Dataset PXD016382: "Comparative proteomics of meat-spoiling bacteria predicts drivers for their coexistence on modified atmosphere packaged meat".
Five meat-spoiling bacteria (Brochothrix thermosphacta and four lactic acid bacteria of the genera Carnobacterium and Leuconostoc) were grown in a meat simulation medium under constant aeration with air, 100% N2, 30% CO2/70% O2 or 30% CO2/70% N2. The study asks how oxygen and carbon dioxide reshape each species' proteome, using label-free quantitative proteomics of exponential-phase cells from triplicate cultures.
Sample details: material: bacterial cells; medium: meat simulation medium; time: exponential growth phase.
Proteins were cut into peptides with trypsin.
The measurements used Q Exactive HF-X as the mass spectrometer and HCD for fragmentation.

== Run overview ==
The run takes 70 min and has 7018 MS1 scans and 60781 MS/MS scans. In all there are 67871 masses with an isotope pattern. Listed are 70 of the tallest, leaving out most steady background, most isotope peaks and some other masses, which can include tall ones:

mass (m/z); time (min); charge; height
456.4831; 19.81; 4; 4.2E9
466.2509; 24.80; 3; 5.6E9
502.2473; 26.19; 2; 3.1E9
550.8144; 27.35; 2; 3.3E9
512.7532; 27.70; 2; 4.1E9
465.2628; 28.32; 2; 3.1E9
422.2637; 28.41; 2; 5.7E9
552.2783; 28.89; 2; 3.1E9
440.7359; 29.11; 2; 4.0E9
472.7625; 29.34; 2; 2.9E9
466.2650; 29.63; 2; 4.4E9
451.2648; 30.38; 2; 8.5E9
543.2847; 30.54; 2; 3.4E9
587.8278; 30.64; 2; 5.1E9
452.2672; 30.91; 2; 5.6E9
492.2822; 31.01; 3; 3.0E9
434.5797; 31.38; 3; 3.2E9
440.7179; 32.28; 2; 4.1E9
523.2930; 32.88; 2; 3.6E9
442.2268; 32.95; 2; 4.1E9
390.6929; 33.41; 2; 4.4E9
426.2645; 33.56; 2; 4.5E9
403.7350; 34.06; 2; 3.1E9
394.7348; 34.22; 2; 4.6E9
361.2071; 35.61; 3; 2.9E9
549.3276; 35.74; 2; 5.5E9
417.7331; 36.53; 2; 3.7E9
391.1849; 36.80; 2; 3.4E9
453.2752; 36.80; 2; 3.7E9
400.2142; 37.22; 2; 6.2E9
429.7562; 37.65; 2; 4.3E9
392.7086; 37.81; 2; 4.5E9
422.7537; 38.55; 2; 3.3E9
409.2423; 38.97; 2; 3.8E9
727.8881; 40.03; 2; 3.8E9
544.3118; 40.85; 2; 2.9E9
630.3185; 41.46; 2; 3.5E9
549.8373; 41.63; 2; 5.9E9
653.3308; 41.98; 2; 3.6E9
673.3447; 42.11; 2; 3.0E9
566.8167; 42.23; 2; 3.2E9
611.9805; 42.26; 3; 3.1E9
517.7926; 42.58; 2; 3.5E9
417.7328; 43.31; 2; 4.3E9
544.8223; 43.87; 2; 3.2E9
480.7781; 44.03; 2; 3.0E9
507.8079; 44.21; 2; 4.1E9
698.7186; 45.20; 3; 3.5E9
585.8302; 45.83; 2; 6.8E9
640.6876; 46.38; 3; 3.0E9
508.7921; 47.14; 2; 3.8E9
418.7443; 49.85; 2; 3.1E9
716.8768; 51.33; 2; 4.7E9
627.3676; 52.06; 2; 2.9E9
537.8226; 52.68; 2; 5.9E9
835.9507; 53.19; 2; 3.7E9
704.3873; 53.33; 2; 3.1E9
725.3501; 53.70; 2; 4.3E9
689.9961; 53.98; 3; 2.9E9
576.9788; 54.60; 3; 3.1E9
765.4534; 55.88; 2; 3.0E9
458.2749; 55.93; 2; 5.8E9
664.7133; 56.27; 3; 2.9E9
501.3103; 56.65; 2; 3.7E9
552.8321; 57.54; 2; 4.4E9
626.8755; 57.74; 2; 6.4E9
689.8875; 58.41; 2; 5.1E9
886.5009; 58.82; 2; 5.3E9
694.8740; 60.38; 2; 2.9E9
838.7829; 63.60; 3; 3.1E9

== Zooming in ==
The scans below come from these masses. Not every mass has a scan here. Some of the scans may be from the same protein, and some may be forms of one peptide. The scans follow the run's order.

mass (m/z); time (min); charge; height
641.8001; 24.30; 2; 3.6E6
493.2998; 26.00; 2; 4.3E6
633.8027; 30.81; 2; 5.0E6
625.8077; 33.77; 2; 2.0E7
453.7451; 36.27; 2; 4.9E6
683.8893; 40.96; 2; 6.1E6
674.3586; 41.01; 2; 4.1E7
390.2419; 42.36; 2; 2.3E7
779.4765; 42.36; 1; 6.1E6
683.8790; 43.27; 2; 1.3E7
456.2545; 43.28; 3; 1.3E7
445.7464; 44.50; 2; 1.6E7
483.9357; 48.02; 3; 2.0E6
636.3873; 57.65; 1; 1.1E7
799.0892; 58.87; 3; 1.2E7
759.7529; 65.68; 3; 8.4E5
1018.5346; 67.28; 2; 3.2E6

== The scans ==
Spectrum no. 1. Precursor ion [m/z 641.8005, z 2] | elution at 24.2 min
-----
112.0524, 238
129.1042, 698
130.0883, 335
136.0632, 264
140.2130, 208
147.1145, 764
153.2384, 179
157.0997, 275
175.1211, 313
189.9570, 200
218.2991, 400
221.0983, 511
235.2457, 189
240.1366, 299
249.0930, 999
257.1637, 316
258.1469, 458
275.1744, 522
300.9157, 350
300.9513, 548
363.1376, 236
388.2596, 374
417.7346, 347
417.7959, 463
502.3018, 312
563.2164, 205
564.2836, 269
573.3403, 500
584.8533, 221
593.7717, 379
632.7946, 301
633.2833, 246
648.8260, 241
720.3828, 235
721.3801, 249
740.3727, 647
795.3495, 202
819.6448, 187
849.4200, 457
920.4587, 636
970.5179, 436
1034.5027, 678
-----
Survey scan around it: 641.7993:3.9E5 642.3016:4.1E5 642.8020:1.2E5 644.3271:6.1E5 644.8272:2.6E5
Best hit: M[Oxidation]TNAEM[Oxidation]ANIQK
Certainty: confident, 99%
Source protein: Probable cell division protein WhiA (whiA, A0AB35FY62)
Identified fragments:
147.1145  y(1)
275.1744  y(2)
388.2596  y(3)
502.3018  y(4)
573.3403  y(5)
720.3828  y(6)
849.4200  y(7)
920.4587  y(8)
1034.5027  y(9)
249.0930  b(2)
363.1376  b(3)
563.2164  b(5)
129.1042  y(1)-H2O
130.0883  y(1)-NH3
257.1637  y(2)-H2O
258.1469  y(2)-NH3
221.0983  a(2)
632.7946  parent-H2O²⁺
633.2833  parent-NH3²⁺

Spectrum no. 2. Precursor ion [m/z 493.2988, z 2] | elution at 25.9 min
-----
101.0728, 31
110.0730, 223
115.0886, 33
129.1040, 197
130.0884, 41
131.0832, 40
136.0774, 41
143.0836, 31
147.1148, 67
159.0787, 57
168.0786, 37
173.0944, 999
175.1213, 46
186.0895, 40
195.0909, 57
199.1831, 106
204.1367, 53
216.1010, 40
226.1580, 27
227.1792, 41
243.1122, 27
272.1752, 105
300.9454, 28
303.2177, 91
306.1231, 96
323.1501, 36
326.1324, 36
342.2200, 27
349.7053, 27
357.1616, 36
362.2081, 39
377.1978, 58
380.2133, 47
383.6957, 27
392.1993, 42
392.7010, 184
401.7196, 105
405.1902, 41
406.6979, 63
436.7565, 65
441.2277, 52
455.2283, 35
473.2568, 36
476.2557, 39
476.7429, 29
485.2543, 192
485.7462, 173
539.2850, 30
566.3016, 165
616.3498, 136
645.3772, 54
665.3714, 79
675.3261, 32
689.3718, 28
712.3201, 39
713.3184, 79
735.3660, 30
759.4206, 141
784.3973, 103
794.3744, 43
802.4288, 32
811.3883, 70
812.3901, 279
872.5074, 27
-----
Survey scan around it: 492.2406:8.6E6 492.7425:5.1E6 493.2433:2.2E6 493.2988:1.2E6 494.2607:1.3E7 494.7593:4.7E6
Best hit: ILNQVDKR
Certainty: fairly confident, 90%
Source protein: Probable cell division protein WhiA (whiA, A0AB35FY62)
Identified fragments:
175.1213  y(1)
303.2177  y(2)
645.3772  y(5)
759.4206  y(6)
380.2133  y(6)²⁺
872.5074  y(7)
436.7565  y(7)²⁺
227.1792  b(2)
665.3714  b(6)-H2O
199.1831  a(2)
101.0728  immonium Q
Likely co-fragmented peptide: QGHVGFGTGK (2+), giving y(1) 147.1148, b(2) 186.0895, y(2) 204.1367, b(3) 323.1501, y(4) 362.2081, y(6) 566.3016, y(8) 802.4288

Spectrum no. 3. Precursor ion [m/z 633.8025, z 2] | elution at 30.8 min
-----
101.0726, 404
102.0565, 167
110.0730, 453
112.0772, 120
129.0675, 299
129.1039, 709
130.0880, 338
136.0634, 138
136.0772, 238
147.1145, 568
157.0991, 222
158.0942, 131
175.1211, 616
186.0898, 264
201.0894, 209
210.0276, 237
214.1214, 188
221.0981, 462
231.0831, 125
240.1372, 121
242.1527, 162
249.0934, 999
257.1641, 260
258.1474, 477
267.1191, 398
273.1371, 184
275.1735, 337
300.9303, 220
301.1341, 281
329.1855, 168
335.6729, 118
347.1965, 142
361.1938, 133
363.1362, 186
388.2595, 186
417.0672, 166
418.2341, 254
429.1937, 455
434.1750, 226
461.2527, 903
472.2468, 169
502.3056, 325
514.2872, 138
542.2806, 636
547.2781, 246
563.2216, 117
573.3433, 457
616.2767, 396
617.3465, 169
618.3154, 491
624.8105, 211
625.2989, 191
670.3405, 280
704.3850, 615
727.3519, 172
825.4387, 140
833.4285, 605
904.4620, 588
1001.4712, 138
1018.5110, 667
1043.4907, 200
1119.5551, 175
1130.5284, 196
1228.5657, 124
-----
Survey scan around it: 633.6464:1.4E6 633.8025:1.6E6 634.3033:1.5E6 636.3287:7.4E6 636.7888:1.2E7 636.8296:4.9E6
Relative to scan 1, this peptide measures about 16.00 Da lighter. The peaks in common include scan 1's b(2), b(3), b(5), y(1), y(2), y(3), y(4) and y(5). Shifted by that mass: scan 1's y(6) to 704.3850, y(7) to 833.4285, y(8) to 904.4620, y(9) to 1018.5110.
Best hit: M[Oxidation]TNAEMANIQK
Certainty: confident, 99%
Source protein: Probable cell division protein WhiA (whiA, A0AB35FY62)
Identified fragments:
147.1145  y(1)
275.1735  y(2)
388.2595  y(3)
502.3056  y(4)
573.3433  y(5)
704.3850  y(6)
833.4285  y(7)
904.4620  y(8)
1018.5110  y(9)
1119.5551  y(10)
249.0934  b(2)
363.1362  b(3)
434.1750  b(4)
563.2216  b(5)
129.1039  y(1)-H2O
130.0880  y(1)-NH3
257.1641  y(2)-H2O
258.1474  y(2)-NH3
231.0831  b(2)-H2O
221.0981  a(2)
101.0726  immonium Q
102.0565  immonium E

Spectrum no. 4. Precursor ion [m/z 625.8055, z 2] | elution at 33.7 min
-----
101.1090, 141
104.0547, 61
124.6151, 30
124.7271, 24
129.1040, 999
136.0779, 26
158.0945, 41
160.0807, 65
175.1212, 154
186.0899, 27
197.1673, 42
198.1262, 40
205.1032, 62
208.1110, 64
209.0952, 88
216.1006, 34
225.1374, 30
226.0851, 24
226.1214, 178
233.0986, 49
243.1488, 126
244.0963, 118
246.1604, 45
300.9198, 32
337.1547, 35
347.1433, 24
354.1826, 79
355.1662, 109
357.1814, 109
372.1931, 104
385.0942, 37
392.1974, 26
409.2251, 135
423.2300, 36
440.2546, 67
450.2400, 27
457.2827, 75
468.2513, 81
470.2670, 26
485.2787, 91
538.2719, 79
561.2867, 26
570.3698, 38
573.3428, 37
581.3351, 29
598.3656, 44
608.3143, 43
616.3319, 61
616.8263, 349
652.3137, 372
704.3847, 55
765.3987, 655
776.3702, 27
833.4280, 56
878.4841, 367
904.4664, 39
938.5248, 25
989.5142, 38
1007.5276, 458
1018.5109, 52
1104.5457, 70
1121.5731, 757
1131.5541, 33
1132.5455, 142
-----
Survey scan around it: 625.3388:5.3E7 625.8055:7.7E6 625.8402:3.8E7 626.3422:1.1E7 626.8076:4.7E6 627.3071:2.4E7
Relative to scan 3, the neutral mass is about 15.99 Da lighter. The peaks in common include scan 3's y(5), y(6), y(7), y(8) and y(9). Moved by the same mass: that scan's b(2) to 233.0986, b(3) to 347.1433.
Best hit: MTNAEMANIQK
Certainty: fairly confident, 90%
Source protein: Probable cell division protein WhiA (whiA, A0AB35FY62)
Identified fragments:
573.3428  y(5)
704.3847  y(6)
833.4280  y(7)
904.4664  y(8)
1018.5109  y(9)
233.0986  b(2)
347.1433  b(3)
129.1040  y(1)-H2O
485.2787  y(4)-NH3
205.1032  a(2)
101.1090  immonium K
104.0547  immonium M
Likely co-fragmented peptide: KNEIINEYAR (2+), giving y(1) 175.1212, b(2) 243.1488, y(2) 246.1604, b(3) 372.1931, y(3) 409.2251, y(4) 538.2719, b(5) 598.3656, y(5) 652.3137, y(6) 765.3987, y(7) 878.4841, y(8) 1007.5276, y(9) 1121.5731

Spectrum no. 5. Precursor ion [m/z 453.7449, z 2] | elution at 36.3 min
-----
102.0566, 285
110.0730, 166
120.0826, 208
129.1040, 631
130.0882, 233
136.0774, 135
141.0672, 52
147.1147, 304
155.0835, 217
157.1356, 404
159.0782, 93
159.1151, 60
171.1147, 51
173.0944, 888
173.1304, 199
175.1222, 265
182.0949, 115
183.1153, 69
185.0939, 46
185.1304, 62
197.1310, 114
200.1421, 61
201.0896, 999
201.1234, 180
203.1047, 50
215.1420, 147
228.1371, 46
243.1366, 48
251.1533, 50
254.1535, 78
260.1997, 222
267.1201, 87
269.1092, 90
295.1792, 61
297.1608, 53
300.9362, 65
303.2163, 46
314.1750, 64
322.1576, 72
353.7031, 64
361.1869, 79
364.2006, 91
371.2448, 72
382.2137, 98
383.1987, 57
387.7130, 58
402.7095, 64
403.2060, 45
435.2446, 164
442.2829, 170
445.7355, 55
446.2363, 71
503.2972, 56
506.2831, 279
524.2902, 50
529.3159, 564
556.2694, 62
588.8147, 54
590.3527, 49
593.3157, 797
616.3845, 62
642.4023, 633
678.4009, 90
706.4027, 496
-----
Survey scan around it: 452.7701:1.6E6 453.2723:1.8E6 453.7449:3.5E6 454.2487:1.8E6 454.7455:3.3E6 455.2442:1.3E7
Best hit: AELSALM[Oxidation]R
Certainty: confident, 99%
Source protein: Probable cell division protein WhiA (whiA, A0AB35FY62)
Identified fragments:
175.1222  y(1)
322.1576  y(2)
435.2446  y(3)
506.2831  y(4)
593.3157  y(5)
297.1608  y(5)²⁺
706.4027  y(6)
353.7031  y(6)²⁺
201.0896  b(2)
314.1750  b(3)
371.2448  y(3)-CH4SO
442.2829  y(4)-CH4SO
529.3159  y(5)-CH4SO
642.4023  y(6)-CH4SO
383.1987  b(4)-H2O
173.0944  a(2)
102.0566  immonium E

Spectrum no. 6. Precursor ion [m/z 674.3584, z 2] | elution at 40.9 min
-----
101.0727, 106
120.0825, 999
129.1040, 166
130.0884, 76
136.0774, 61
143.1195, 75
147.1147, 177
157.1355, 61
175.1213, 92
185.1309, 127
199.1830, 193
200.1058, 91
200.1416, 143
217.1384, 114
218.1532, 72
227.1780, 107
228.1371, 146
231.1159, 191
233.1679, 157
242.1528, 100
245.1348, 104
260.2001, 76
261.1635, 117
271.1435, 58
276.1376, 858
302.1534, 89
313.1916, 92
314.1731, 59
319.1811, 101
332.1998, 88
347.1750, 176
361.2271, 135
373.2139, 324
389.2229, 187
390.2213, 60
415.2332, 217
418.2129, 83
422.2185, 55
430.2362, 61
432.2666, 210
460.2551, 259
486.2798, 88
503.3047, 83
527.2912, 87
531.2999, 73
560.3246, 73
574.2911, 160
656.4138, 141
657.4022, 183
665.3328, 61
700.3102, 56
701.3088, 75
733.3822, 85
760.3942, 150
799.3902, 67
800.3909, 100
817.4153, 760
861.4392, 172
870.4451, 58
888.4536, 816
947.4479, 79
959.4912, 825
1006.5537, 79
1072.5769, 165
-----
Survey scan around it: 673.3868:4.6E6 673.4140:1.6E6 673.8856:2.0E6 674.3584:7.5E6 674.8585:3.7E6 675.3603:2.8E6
Best hit: GAFLAAGSVNSPEK
Certainty: confident, 99%
Source protein: Probable cell division protein WhiA (whiA, A0AB35FY62)
Identified fragments:
147.1147  y(1)
373.2139  y(3)
574.2911  y(5)
760.3942  y(7)
817.4153  y(8)
959.4912  y(10)
1072.5769  y(11)
276.1376  b(3)
389.2229  b(4)
531.2999  b(6)
129.1040  y(1)-H2O
130.0884  y(1)-NH3
800.3909  y(8)-NH3
101.0727  a(2)
361.2271  a(4)
503.3047  a(6)
157.1355  internal-LA-CO
185.1309  internal-LA
200.1058  internal-AAG
233.1679  internal-FL-CO
261.1635  internal-FL
313.1916  internal-LAAG
332.1998  internal-AFL
120.0825  immonium F

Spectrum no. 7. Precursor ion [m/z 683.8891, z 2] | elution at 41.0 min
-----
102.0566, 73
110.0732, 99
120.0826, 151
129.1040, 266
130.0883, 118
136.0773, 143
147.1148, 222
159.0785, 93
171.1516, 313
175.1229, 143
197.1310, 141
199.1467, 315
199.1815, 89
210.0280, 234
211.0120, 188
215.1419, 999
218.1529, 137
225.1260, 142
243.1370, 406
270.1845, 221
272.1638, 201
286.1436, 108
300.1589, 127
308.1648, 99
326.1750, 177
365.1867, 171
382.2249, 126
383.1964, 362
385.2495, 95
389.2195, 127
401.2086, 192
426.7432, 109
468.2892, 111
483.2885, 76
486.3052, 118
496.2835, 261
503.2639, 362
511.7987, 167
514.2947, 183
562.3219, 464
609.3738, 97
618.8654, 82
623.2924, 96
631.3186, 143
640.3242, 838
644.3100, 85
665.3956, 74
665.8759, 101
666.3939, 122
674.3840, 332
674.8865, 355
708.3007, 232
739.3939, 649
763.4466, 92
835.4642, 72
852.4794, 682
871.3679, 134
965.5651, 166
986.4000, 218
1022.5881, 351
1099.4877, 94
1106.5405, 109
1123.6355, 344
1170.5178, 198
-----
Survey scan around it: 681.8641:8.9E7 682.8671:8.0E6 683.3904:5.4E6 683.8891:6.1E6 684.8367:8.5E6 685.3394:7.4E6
Best hit: ELTGLLVHNGNAK at M+1
Certainty: confident, 99%
Source protein: Probable cell division protein WhiA (whiA, A0AB35FY62)
Identified fragments:
147.1148  y(1)
218.1529  y(2)
389.2195  y(4)
503.2639  y(5)
640.3242  y(6)
739.3939  y(7)
852.4794  y(8)
426.7432  y(8)²⁺
965.5651  y(9)
483.2885  y(9)²⁺
1022.5881  y(10)
511.7987  y(10)²⁺
1123.6355  y(11)
562.3219  y(11)²⁺
618.8654  y(12)²⁺
243.1370  b(2)
401.2086  b(4)
514.2947  b(5)
129.1040  y(1)-H2O
130.0883  y(1)-NH3
623.2924  y(6)-NH3
225.1260  b(2)-H2O
326.1750  b(3)-H2O
383.1964  b(4)-H2O
496.2835  b(5)-H2O
609.3738  b(6)-H2O
102.0566  a(1)
215.1419  a(2)
674.3840  parent-H2O²⁺
159.0785  internal-TG
272.1638  internal-LTG
385.2495  internal-LTGL
110.0732  immonium H
674.8865  parent-H2O²⁺ M+1

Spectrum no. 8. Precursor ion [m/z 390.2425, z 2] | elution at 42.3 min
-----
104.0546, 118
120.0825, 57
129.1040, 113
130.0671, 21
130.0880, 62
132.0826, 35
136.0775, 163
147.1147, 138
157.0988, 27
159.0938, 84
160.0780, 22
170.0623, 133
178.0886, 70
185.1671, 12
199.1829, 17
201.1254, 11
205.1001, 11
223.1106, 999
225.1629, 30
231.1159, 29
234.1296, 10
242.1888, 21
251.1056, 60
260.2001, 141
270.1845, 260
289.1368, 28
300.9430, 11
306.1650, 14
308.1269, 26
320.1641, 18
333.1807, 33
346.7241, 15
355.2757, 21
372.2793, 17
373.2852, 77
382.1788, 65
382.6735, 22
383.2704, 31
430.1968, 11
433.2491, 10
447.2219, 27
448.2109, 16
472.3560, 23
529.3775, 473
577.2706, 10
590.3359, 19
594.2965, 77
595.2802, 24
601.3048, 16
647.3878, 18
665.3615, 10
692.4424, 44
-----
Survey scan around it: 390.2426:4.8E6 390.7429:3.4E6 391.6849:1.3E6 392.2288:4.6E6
Best hit: SYGVLLK
Certainty: confident, 99%
Source protein: Probable cell division protein WhiA (whiA, A0AB35FY62)
Identified fragments:
147.1147  y(1)
260.2001  y(2)
373.2852  y(3)
472.3560  y(4)
529.3775  y(5)
692.4424  y(6)
346.7241  y(6)²⁺
251.1056  b(2)
308.1269  b(3)
129.1040  y(1)-H2O
130.0880  y(1)-NH3
242.1888  y(2)-H2O
355.2757  y(3)-H2O
223.1106  a(2)
157.0988  internal-GV
270.1845  internal-GVL
320.1641  internal-YGV
383.2704  internal-GVLL
433.2491  internal-YGVL
136.0775  immonium Y

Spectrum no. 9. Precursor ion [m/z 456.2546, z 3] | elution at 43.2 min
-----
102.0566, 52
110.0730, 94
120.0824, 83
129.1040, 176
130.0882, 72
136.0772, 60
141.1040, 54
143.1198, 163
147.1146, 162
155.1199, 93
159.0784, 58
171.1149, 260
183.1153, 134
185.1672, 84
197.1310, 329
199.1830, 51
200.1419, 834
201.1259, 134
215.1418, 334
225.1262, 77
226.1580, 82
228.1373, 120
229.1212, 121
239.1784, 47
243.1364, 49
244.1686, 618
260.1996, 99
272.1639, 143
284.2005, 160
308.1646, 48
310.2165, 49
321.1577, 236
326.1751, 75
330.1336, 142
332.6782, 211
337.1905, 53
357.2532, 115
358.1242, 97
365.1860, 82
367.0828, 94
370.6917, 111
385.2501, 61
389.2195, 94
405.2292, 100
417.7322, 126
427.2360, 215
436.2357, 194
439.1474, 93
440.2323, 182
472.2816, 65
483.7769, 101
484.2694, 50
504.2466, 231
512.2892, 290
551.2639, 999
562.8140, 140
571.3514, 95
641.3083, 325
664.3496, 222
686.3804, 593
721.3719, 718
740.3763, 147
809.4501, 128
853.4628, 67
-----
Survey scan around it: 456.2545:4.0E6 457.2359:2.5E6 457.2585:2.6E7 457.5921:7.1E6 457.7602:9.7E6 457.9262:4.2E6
Best hit: ELTGLLVHN[Deamidated]GNAK
Certainty: confident, 98%
Source protein: Probable cell division protein WhiA (whiA, A0AB35FY62)
Identified fragments:
147.1146  y(1)
389.2195  y(4)
504.2466  y(5)
641.3083  y(6)
321.1577  y(6)²⁺
740.3763  y(7)
370.6917  y(7)²⁺
853.4628  y(8)
427.2360  y(8)²⁺
483.7769  y(9)²⁺
512.2892  y(10)²⁺
562.8140  y(11)²⁺
243.1364  b(2)
129.1040  y(1)-H2O
130.0882  y(1)-NH3
200.1419  y(2)-H2O
201.1259  y(2)-NH3
225.1262  b(2)-H2O
326.1751  b(3)-H2O
102.0566  a(1)
215.1418  a(2)
272.1639  internal-LTG
284.2005  internal-GLL
385.2501  internal-LTGL
110.0730  immonium H

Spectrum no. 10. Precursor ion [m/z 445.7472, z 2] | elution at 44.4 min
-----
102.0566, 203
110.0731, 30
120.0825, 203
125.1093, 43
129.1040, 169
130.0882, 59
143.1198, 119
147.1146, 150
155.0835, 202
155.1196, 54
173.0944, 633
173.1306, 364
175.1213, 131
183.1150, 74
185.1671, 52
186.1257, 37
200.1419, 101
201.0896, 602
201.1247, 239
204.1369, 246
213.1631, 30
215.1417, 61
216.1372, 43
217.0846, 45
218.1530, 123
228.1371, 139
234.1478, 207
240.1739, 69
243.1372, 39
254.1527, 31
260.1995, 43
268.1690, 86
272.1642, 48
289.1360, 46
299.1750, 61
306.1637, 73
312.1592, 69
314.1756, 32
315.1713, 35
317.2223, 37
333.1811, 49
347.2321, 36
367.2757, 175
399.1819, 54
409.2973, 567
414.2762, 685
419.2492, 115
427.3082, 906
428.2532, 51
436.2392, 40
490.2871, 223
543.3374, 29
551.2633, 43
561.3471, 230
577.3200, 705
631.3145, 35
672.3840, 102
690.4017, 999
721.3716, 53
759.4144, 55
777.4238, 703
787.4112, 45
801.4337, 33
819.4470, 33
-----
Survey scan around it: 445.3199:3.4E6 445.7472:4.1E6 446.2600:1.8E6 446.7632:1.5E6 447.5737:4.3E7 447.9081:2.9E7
Compared with scan 5, this peptide measures about 16.00 Da lighter. Recurring here: scan 5's b(2), b(3) and y(1). Shifted by that mass: scan 5's y(2) to 306.1637, y(3) to 419.2492, y(4) to 490.2871, y(5) to 577.3200, y(6) to 690.4017.
Best hit: AELSALMR
Certainty: confident, 99%
Source protein: Probable cell division protein WhiA (whiA, A0AB35FY62)
Identified fragments:
175.1213  y(1)
306.1637  y(2)
419.2492  y(3)
490.2871  y(4)
577.3200  y(5)
690.4017  y(6)
819.4470  y(7)
201.0896  b(2)
314.1756  b(3)
289.1360  y(2)-NH3
801.4337  y(7)-H2O
173.0944  a(2)
254.1527  internal-LSA-H2O
272.1642  internal-LSA
102.0566  immonium E
Likely co-fragmented peptide: LSEFPGIK (2+), giving y(1) 147.1146, b(2) 201.1247, y(2) 260.1995, y(3) 317.2223, y(4) 414.2762, y(5) 561.3471, b(6) 631.3145, y(7) 777.4238

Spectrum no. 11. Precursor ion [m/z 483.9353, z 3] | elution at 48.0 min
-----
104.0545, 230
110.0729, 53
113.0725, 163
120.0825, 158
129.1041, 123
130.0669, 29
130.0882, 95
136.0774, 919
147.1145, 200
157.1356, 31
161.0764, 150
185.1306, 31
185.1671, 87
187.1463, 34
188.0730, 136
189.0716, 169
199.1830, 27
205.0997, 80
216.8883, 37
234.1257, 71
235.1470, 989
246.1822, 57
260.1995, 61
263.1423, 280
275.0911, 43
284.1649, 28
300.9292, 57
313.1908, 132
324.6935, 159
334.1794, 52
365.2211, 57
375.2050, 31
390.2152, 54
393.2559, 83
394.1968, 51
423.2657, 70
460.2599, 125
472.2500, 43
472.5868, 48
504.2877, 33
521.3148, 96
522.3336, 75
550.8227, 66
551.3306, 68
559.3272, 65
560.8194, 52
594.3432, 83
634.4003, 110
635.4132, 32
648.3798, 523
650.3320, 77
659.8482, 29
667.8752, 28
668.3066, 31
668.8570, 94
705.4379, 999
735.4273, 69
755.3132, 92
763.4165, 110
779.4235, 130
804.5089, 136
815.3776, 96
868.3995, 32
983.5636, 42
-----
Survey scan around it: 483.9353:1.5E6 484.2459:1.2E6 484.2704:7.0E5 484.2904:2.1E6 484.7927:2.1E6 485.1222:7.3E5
Best hit: ITDHSGGFIVYIK
Certainty: confident, 99%
Source protein: Probable cell division protein WhiA (whiA, A0AB35FY62)
Identified fragments:
147.1145  y(1)
260.1995  y(2)
423.2657  y(3)
522.3336  y(4)
635.4132  y(5)
983.5636  y(9)
560.8194  y(10)²⁺
668.8570  y(12)²⁺
668.3066  b(7)
815.3776  b(8)
129.1041  y(1)-H2O
130.0882  y(1)-NH3
659.8482  y(12)-H2O²⁺
187.1463  a(2)
375.2050  internal-GGFI
110.0729  immonium H
120.0825  immonium F
136.0774  immonium Y
Likely co-fragmented peptide: YVAIQFVK (2+), giving y(2) 246.1822, b(2) 263.1423, b(3) 334.1794, y(3) 393.2559, y(4) 521.3148, y(5) 634.4003, y(6) 705.4379, y(7) 804.5089

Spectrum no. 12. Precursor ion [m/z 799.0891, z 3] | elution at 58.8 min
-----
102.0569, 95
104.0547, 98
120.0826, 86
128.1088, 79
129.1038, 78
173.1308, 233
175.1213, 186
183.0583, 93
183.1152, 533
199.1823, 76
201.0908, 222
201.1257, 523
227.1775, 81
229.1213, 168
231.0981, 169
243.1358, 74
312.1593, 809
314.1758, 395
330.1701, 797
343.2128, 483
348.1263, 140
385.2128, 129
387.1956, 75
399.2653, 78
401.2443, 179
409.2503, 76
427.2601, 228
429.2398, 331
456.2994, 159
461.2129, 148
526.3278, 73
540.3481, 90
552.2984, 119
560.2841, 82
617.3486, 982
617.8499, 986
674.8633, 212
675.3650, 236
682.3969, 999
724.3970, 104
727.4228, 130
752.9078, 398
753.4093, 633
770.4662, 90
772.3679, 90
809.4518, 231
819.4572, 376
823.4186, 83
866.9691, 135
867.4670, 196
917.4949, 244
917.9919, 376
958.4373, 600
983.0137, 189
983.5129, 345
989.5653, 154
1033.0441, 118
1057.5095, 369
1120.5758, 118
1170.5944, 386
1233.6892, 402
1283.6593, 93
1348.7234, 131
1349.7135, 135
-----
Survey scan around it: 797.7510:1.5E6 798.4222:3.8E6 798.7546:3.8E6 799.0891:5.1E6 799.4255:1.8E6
Best hit: VTEVMTDLGVDPFGLHPEIPAR at M+2
Certainty: confident, 99%
Source protein: Probable cell division protein WhiA (whiA, A0AB35FY62)
Identified fragments:
175.1213  y(1)
343.2128  y(3)
456.2994  y(4)
682.3969  y(6)
819.4572  y(7)
989.5653  y(9)
1233.6892  y(11)
617.3486  y(11)²⁺
1348.7234  y(12)
674.8633  y(12)²⁺
724.3970  y(13)²⁺
752.9078  y(14)²⁺
809.4518  y(15)²⁺
866.9691  y(16)²⁺
917.4949  y(17)²⁺
983.0137  y(18)²⁺
201.1257  b(2)
330.1701  b(3)
429.2398  b(4)
560.2841  b(5)
183.1152  b(2)-H2O
312.1593  b(3)-H2O
173.1308  a(2)
401.2443  a(4)
229.1213  internal-EV
243.1358  internal-EI
348.1263  internal-MTD
385.2128  internal-DLGV
387.1956  internal-TDLG
461.2129  internal-TEVM
552.2984  internal-PFGLH
102.0569  immonium E
104.0547  immonium M
120.0826  immonium F
617.8499  y(11)²⁺ M+1
675.3650  y(12)²⁺ M+1
753.4093  y(14)²⁺ M+1
867.4670  y(16)²⁺ M+1
917.9919  y(17)²⁺ M+1
983.5129  y(18)²⁺ M+1

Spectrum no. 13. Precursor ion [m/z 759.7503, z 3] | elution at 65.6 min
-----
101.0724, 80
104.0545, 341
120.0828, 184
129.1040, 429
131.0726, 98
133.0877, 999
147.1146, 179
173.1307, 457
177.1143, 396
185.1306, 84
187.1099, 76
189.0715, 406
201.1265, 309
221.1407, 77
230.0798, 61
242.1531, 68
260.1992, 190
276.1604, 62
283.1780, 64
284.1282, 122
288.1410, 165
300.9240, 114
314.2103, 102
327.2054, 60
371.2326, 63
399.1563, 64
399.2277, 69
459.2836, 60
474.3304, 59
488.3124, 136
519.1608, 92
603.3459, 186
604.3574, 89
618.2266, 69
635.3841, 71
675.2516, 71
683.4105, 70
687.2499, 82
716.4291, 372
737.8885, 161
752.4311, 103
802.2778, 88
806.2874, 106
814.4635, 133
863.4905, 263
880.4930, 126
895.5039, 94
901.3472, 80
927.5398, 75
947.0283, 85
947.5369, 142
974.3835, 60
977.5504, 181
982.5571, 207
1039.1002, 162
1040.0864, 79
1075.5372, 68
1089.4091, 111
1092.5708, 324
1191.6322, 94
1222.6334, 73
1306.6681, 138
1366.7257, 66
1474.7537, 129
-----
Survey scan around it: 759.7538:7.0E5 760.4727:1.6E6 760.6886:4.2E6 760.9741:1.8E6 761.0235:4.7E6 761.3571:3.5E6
Best hit: IKELAQMIQNDIQYDLTKL
Certainty: confident, 99%
Source protein: Probable cell division protein WhiA (whiA, A0AB35FY62)
Identified fragments:
260.1992  y(2)
474.3304  y(4)
752.4311  y(6)
880.4930  y(7)
1222.6334  y(10)
371.2326  b(3)
683.4105  b(6)
814.4635  b(7)
927.5398  b(8)
177.1143  b(3)-H2O²⁺
101.0724  immonium Q
104.0545  immonium M

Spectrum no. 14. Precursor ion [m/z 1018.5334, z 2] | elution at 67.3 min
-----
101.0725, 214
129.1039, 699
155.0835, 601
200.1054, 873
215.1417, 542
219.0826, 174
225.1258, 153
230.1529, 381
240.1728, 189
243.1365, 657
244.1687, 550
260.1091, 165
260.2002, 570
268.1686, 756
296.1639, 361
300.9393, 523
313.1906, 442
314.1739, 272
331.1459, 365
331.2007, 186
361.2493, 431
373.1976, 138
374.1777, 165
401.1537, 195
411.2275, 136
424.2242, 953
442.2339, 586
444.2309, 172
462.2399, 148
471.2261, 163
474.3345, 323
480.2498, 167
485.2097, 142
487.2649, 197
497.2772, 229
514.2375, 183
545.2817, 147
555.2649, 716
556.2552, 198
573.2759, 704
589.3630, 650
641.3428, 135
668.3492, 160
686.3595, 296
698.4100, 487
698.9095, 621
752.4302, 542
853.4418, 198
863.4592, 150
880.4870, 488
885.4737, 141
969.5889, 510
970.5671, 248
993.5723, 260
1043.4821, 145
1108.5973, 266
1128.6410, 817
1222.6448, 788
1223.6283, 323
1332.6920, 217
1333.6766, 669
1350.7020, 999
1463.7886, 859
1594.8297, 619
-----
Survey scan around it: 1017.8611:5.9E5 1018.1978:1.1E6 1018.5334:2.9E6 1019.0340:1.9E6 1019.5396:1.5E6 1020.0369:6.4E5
Compared with scan 13, this peptide measures about 241.18 Da lighter. The peaks in common include scan 13's y(2), y(4), y(6), y(7) and y(10). Moved by the same mass: scan 13's b(6) to 442.2339 (b(4) here), b(7) to 573.2759 (b(5) here), b(8) to 686.3595 (b(6) here).
Best hit: ELAQMIQNDIQYDLTKL
Certainty: confident, 99%
Source protein: Probable cell division protein WhiA (whiA, A0AB35FY62)
Identified fragments:
260.2002  y(2)
361.2493  y(3)
474.3345  y(4)
589.3630  y(5)
752.4302  y(6)
880.4870  y(7)
993.5723  y(8)
1108.5973  y(9)
1222.6448  y(10)
1350.7020  y(11)
1463.7886  y(12)
1594.8297  y(13)
243.1365  b(2)
314.1739  b(3)
442.2339  b(4)
573.2759  b(5)
686.3595  b(6)
863.4592  y(7)-NH3
1332.6920  y(11)-H2O
1333.6766  y(11)-NH3
853.4418  y(14)-NH3²⁺
225.1258  b(2)-H2O
296.1639  b(3)-H2O
424.2242  b(4)-H2O
555.2649  b(5)-H2O
668.3492  b(6)-H2O
215.1417  a(2)
545.2817  a(5)
200.1054  internal-AQ
230.1529  internal-TK
260.1091  internal-QM
313.1906  internal-LAQ
331.1459  internal-AQM
444.2309  internal-LAQM
471.2261  internal-IQND
101.0725  immonium Q

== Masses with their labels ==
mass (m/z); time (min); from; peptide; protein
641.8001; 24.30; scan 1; M[Oxidation]TNAEM[Oxidation]ANIQK; whiA
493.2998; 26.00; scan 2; ILNQVDKR; whiA
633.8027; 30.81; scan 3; M[Oxidation]TNAEMANIQK; whiA
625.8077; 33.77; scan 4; MTNAEMANIQK; whiA
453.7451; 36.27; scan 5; AELSALM[Oxidation]R; whiA
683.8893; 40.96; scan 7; ELTGLLVHNGNAK at M+1; whiA
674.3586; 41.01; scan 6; GAFLAAGSVNSPEK; whiA
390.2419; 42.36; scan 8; SYGVLLK; whiA
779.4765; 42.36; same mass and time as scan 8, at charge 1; SYGVLLK; whiA
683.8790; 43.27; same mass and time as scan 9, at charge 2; ELTGLLVHN[Deamidated]GNAK; whiA
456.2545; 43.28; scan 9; ELTGLLVHN[Deamidated]GNAK; whiA
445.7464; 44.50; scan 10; AELSALMR; whiA
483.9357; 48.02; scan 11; ITDHSGGFIVYIK; whiA
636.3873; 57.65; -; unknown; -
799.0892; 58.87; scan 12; VTEVMTDLGVDPFGLHPEIPAR at M+2; whiA
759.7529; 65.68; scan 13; IKELAQMIQNDIQYDLTKL; whiA
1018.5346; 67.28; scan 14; ELAQMIQNDIQYDLTKL; whiA

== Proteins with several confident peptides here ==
- Scans 1, 2, 3, 4, 5, 6, 7, 8, 9, 10, 11, 12, 13 and 14: 10 peptides of Probable cell division protein WhiA (whiA, A0AB35FY62). These scans cover residues 10-30, 84-90, 93-122, 128-141, 172-184, 221-231 and 296-314 of its 314 residues.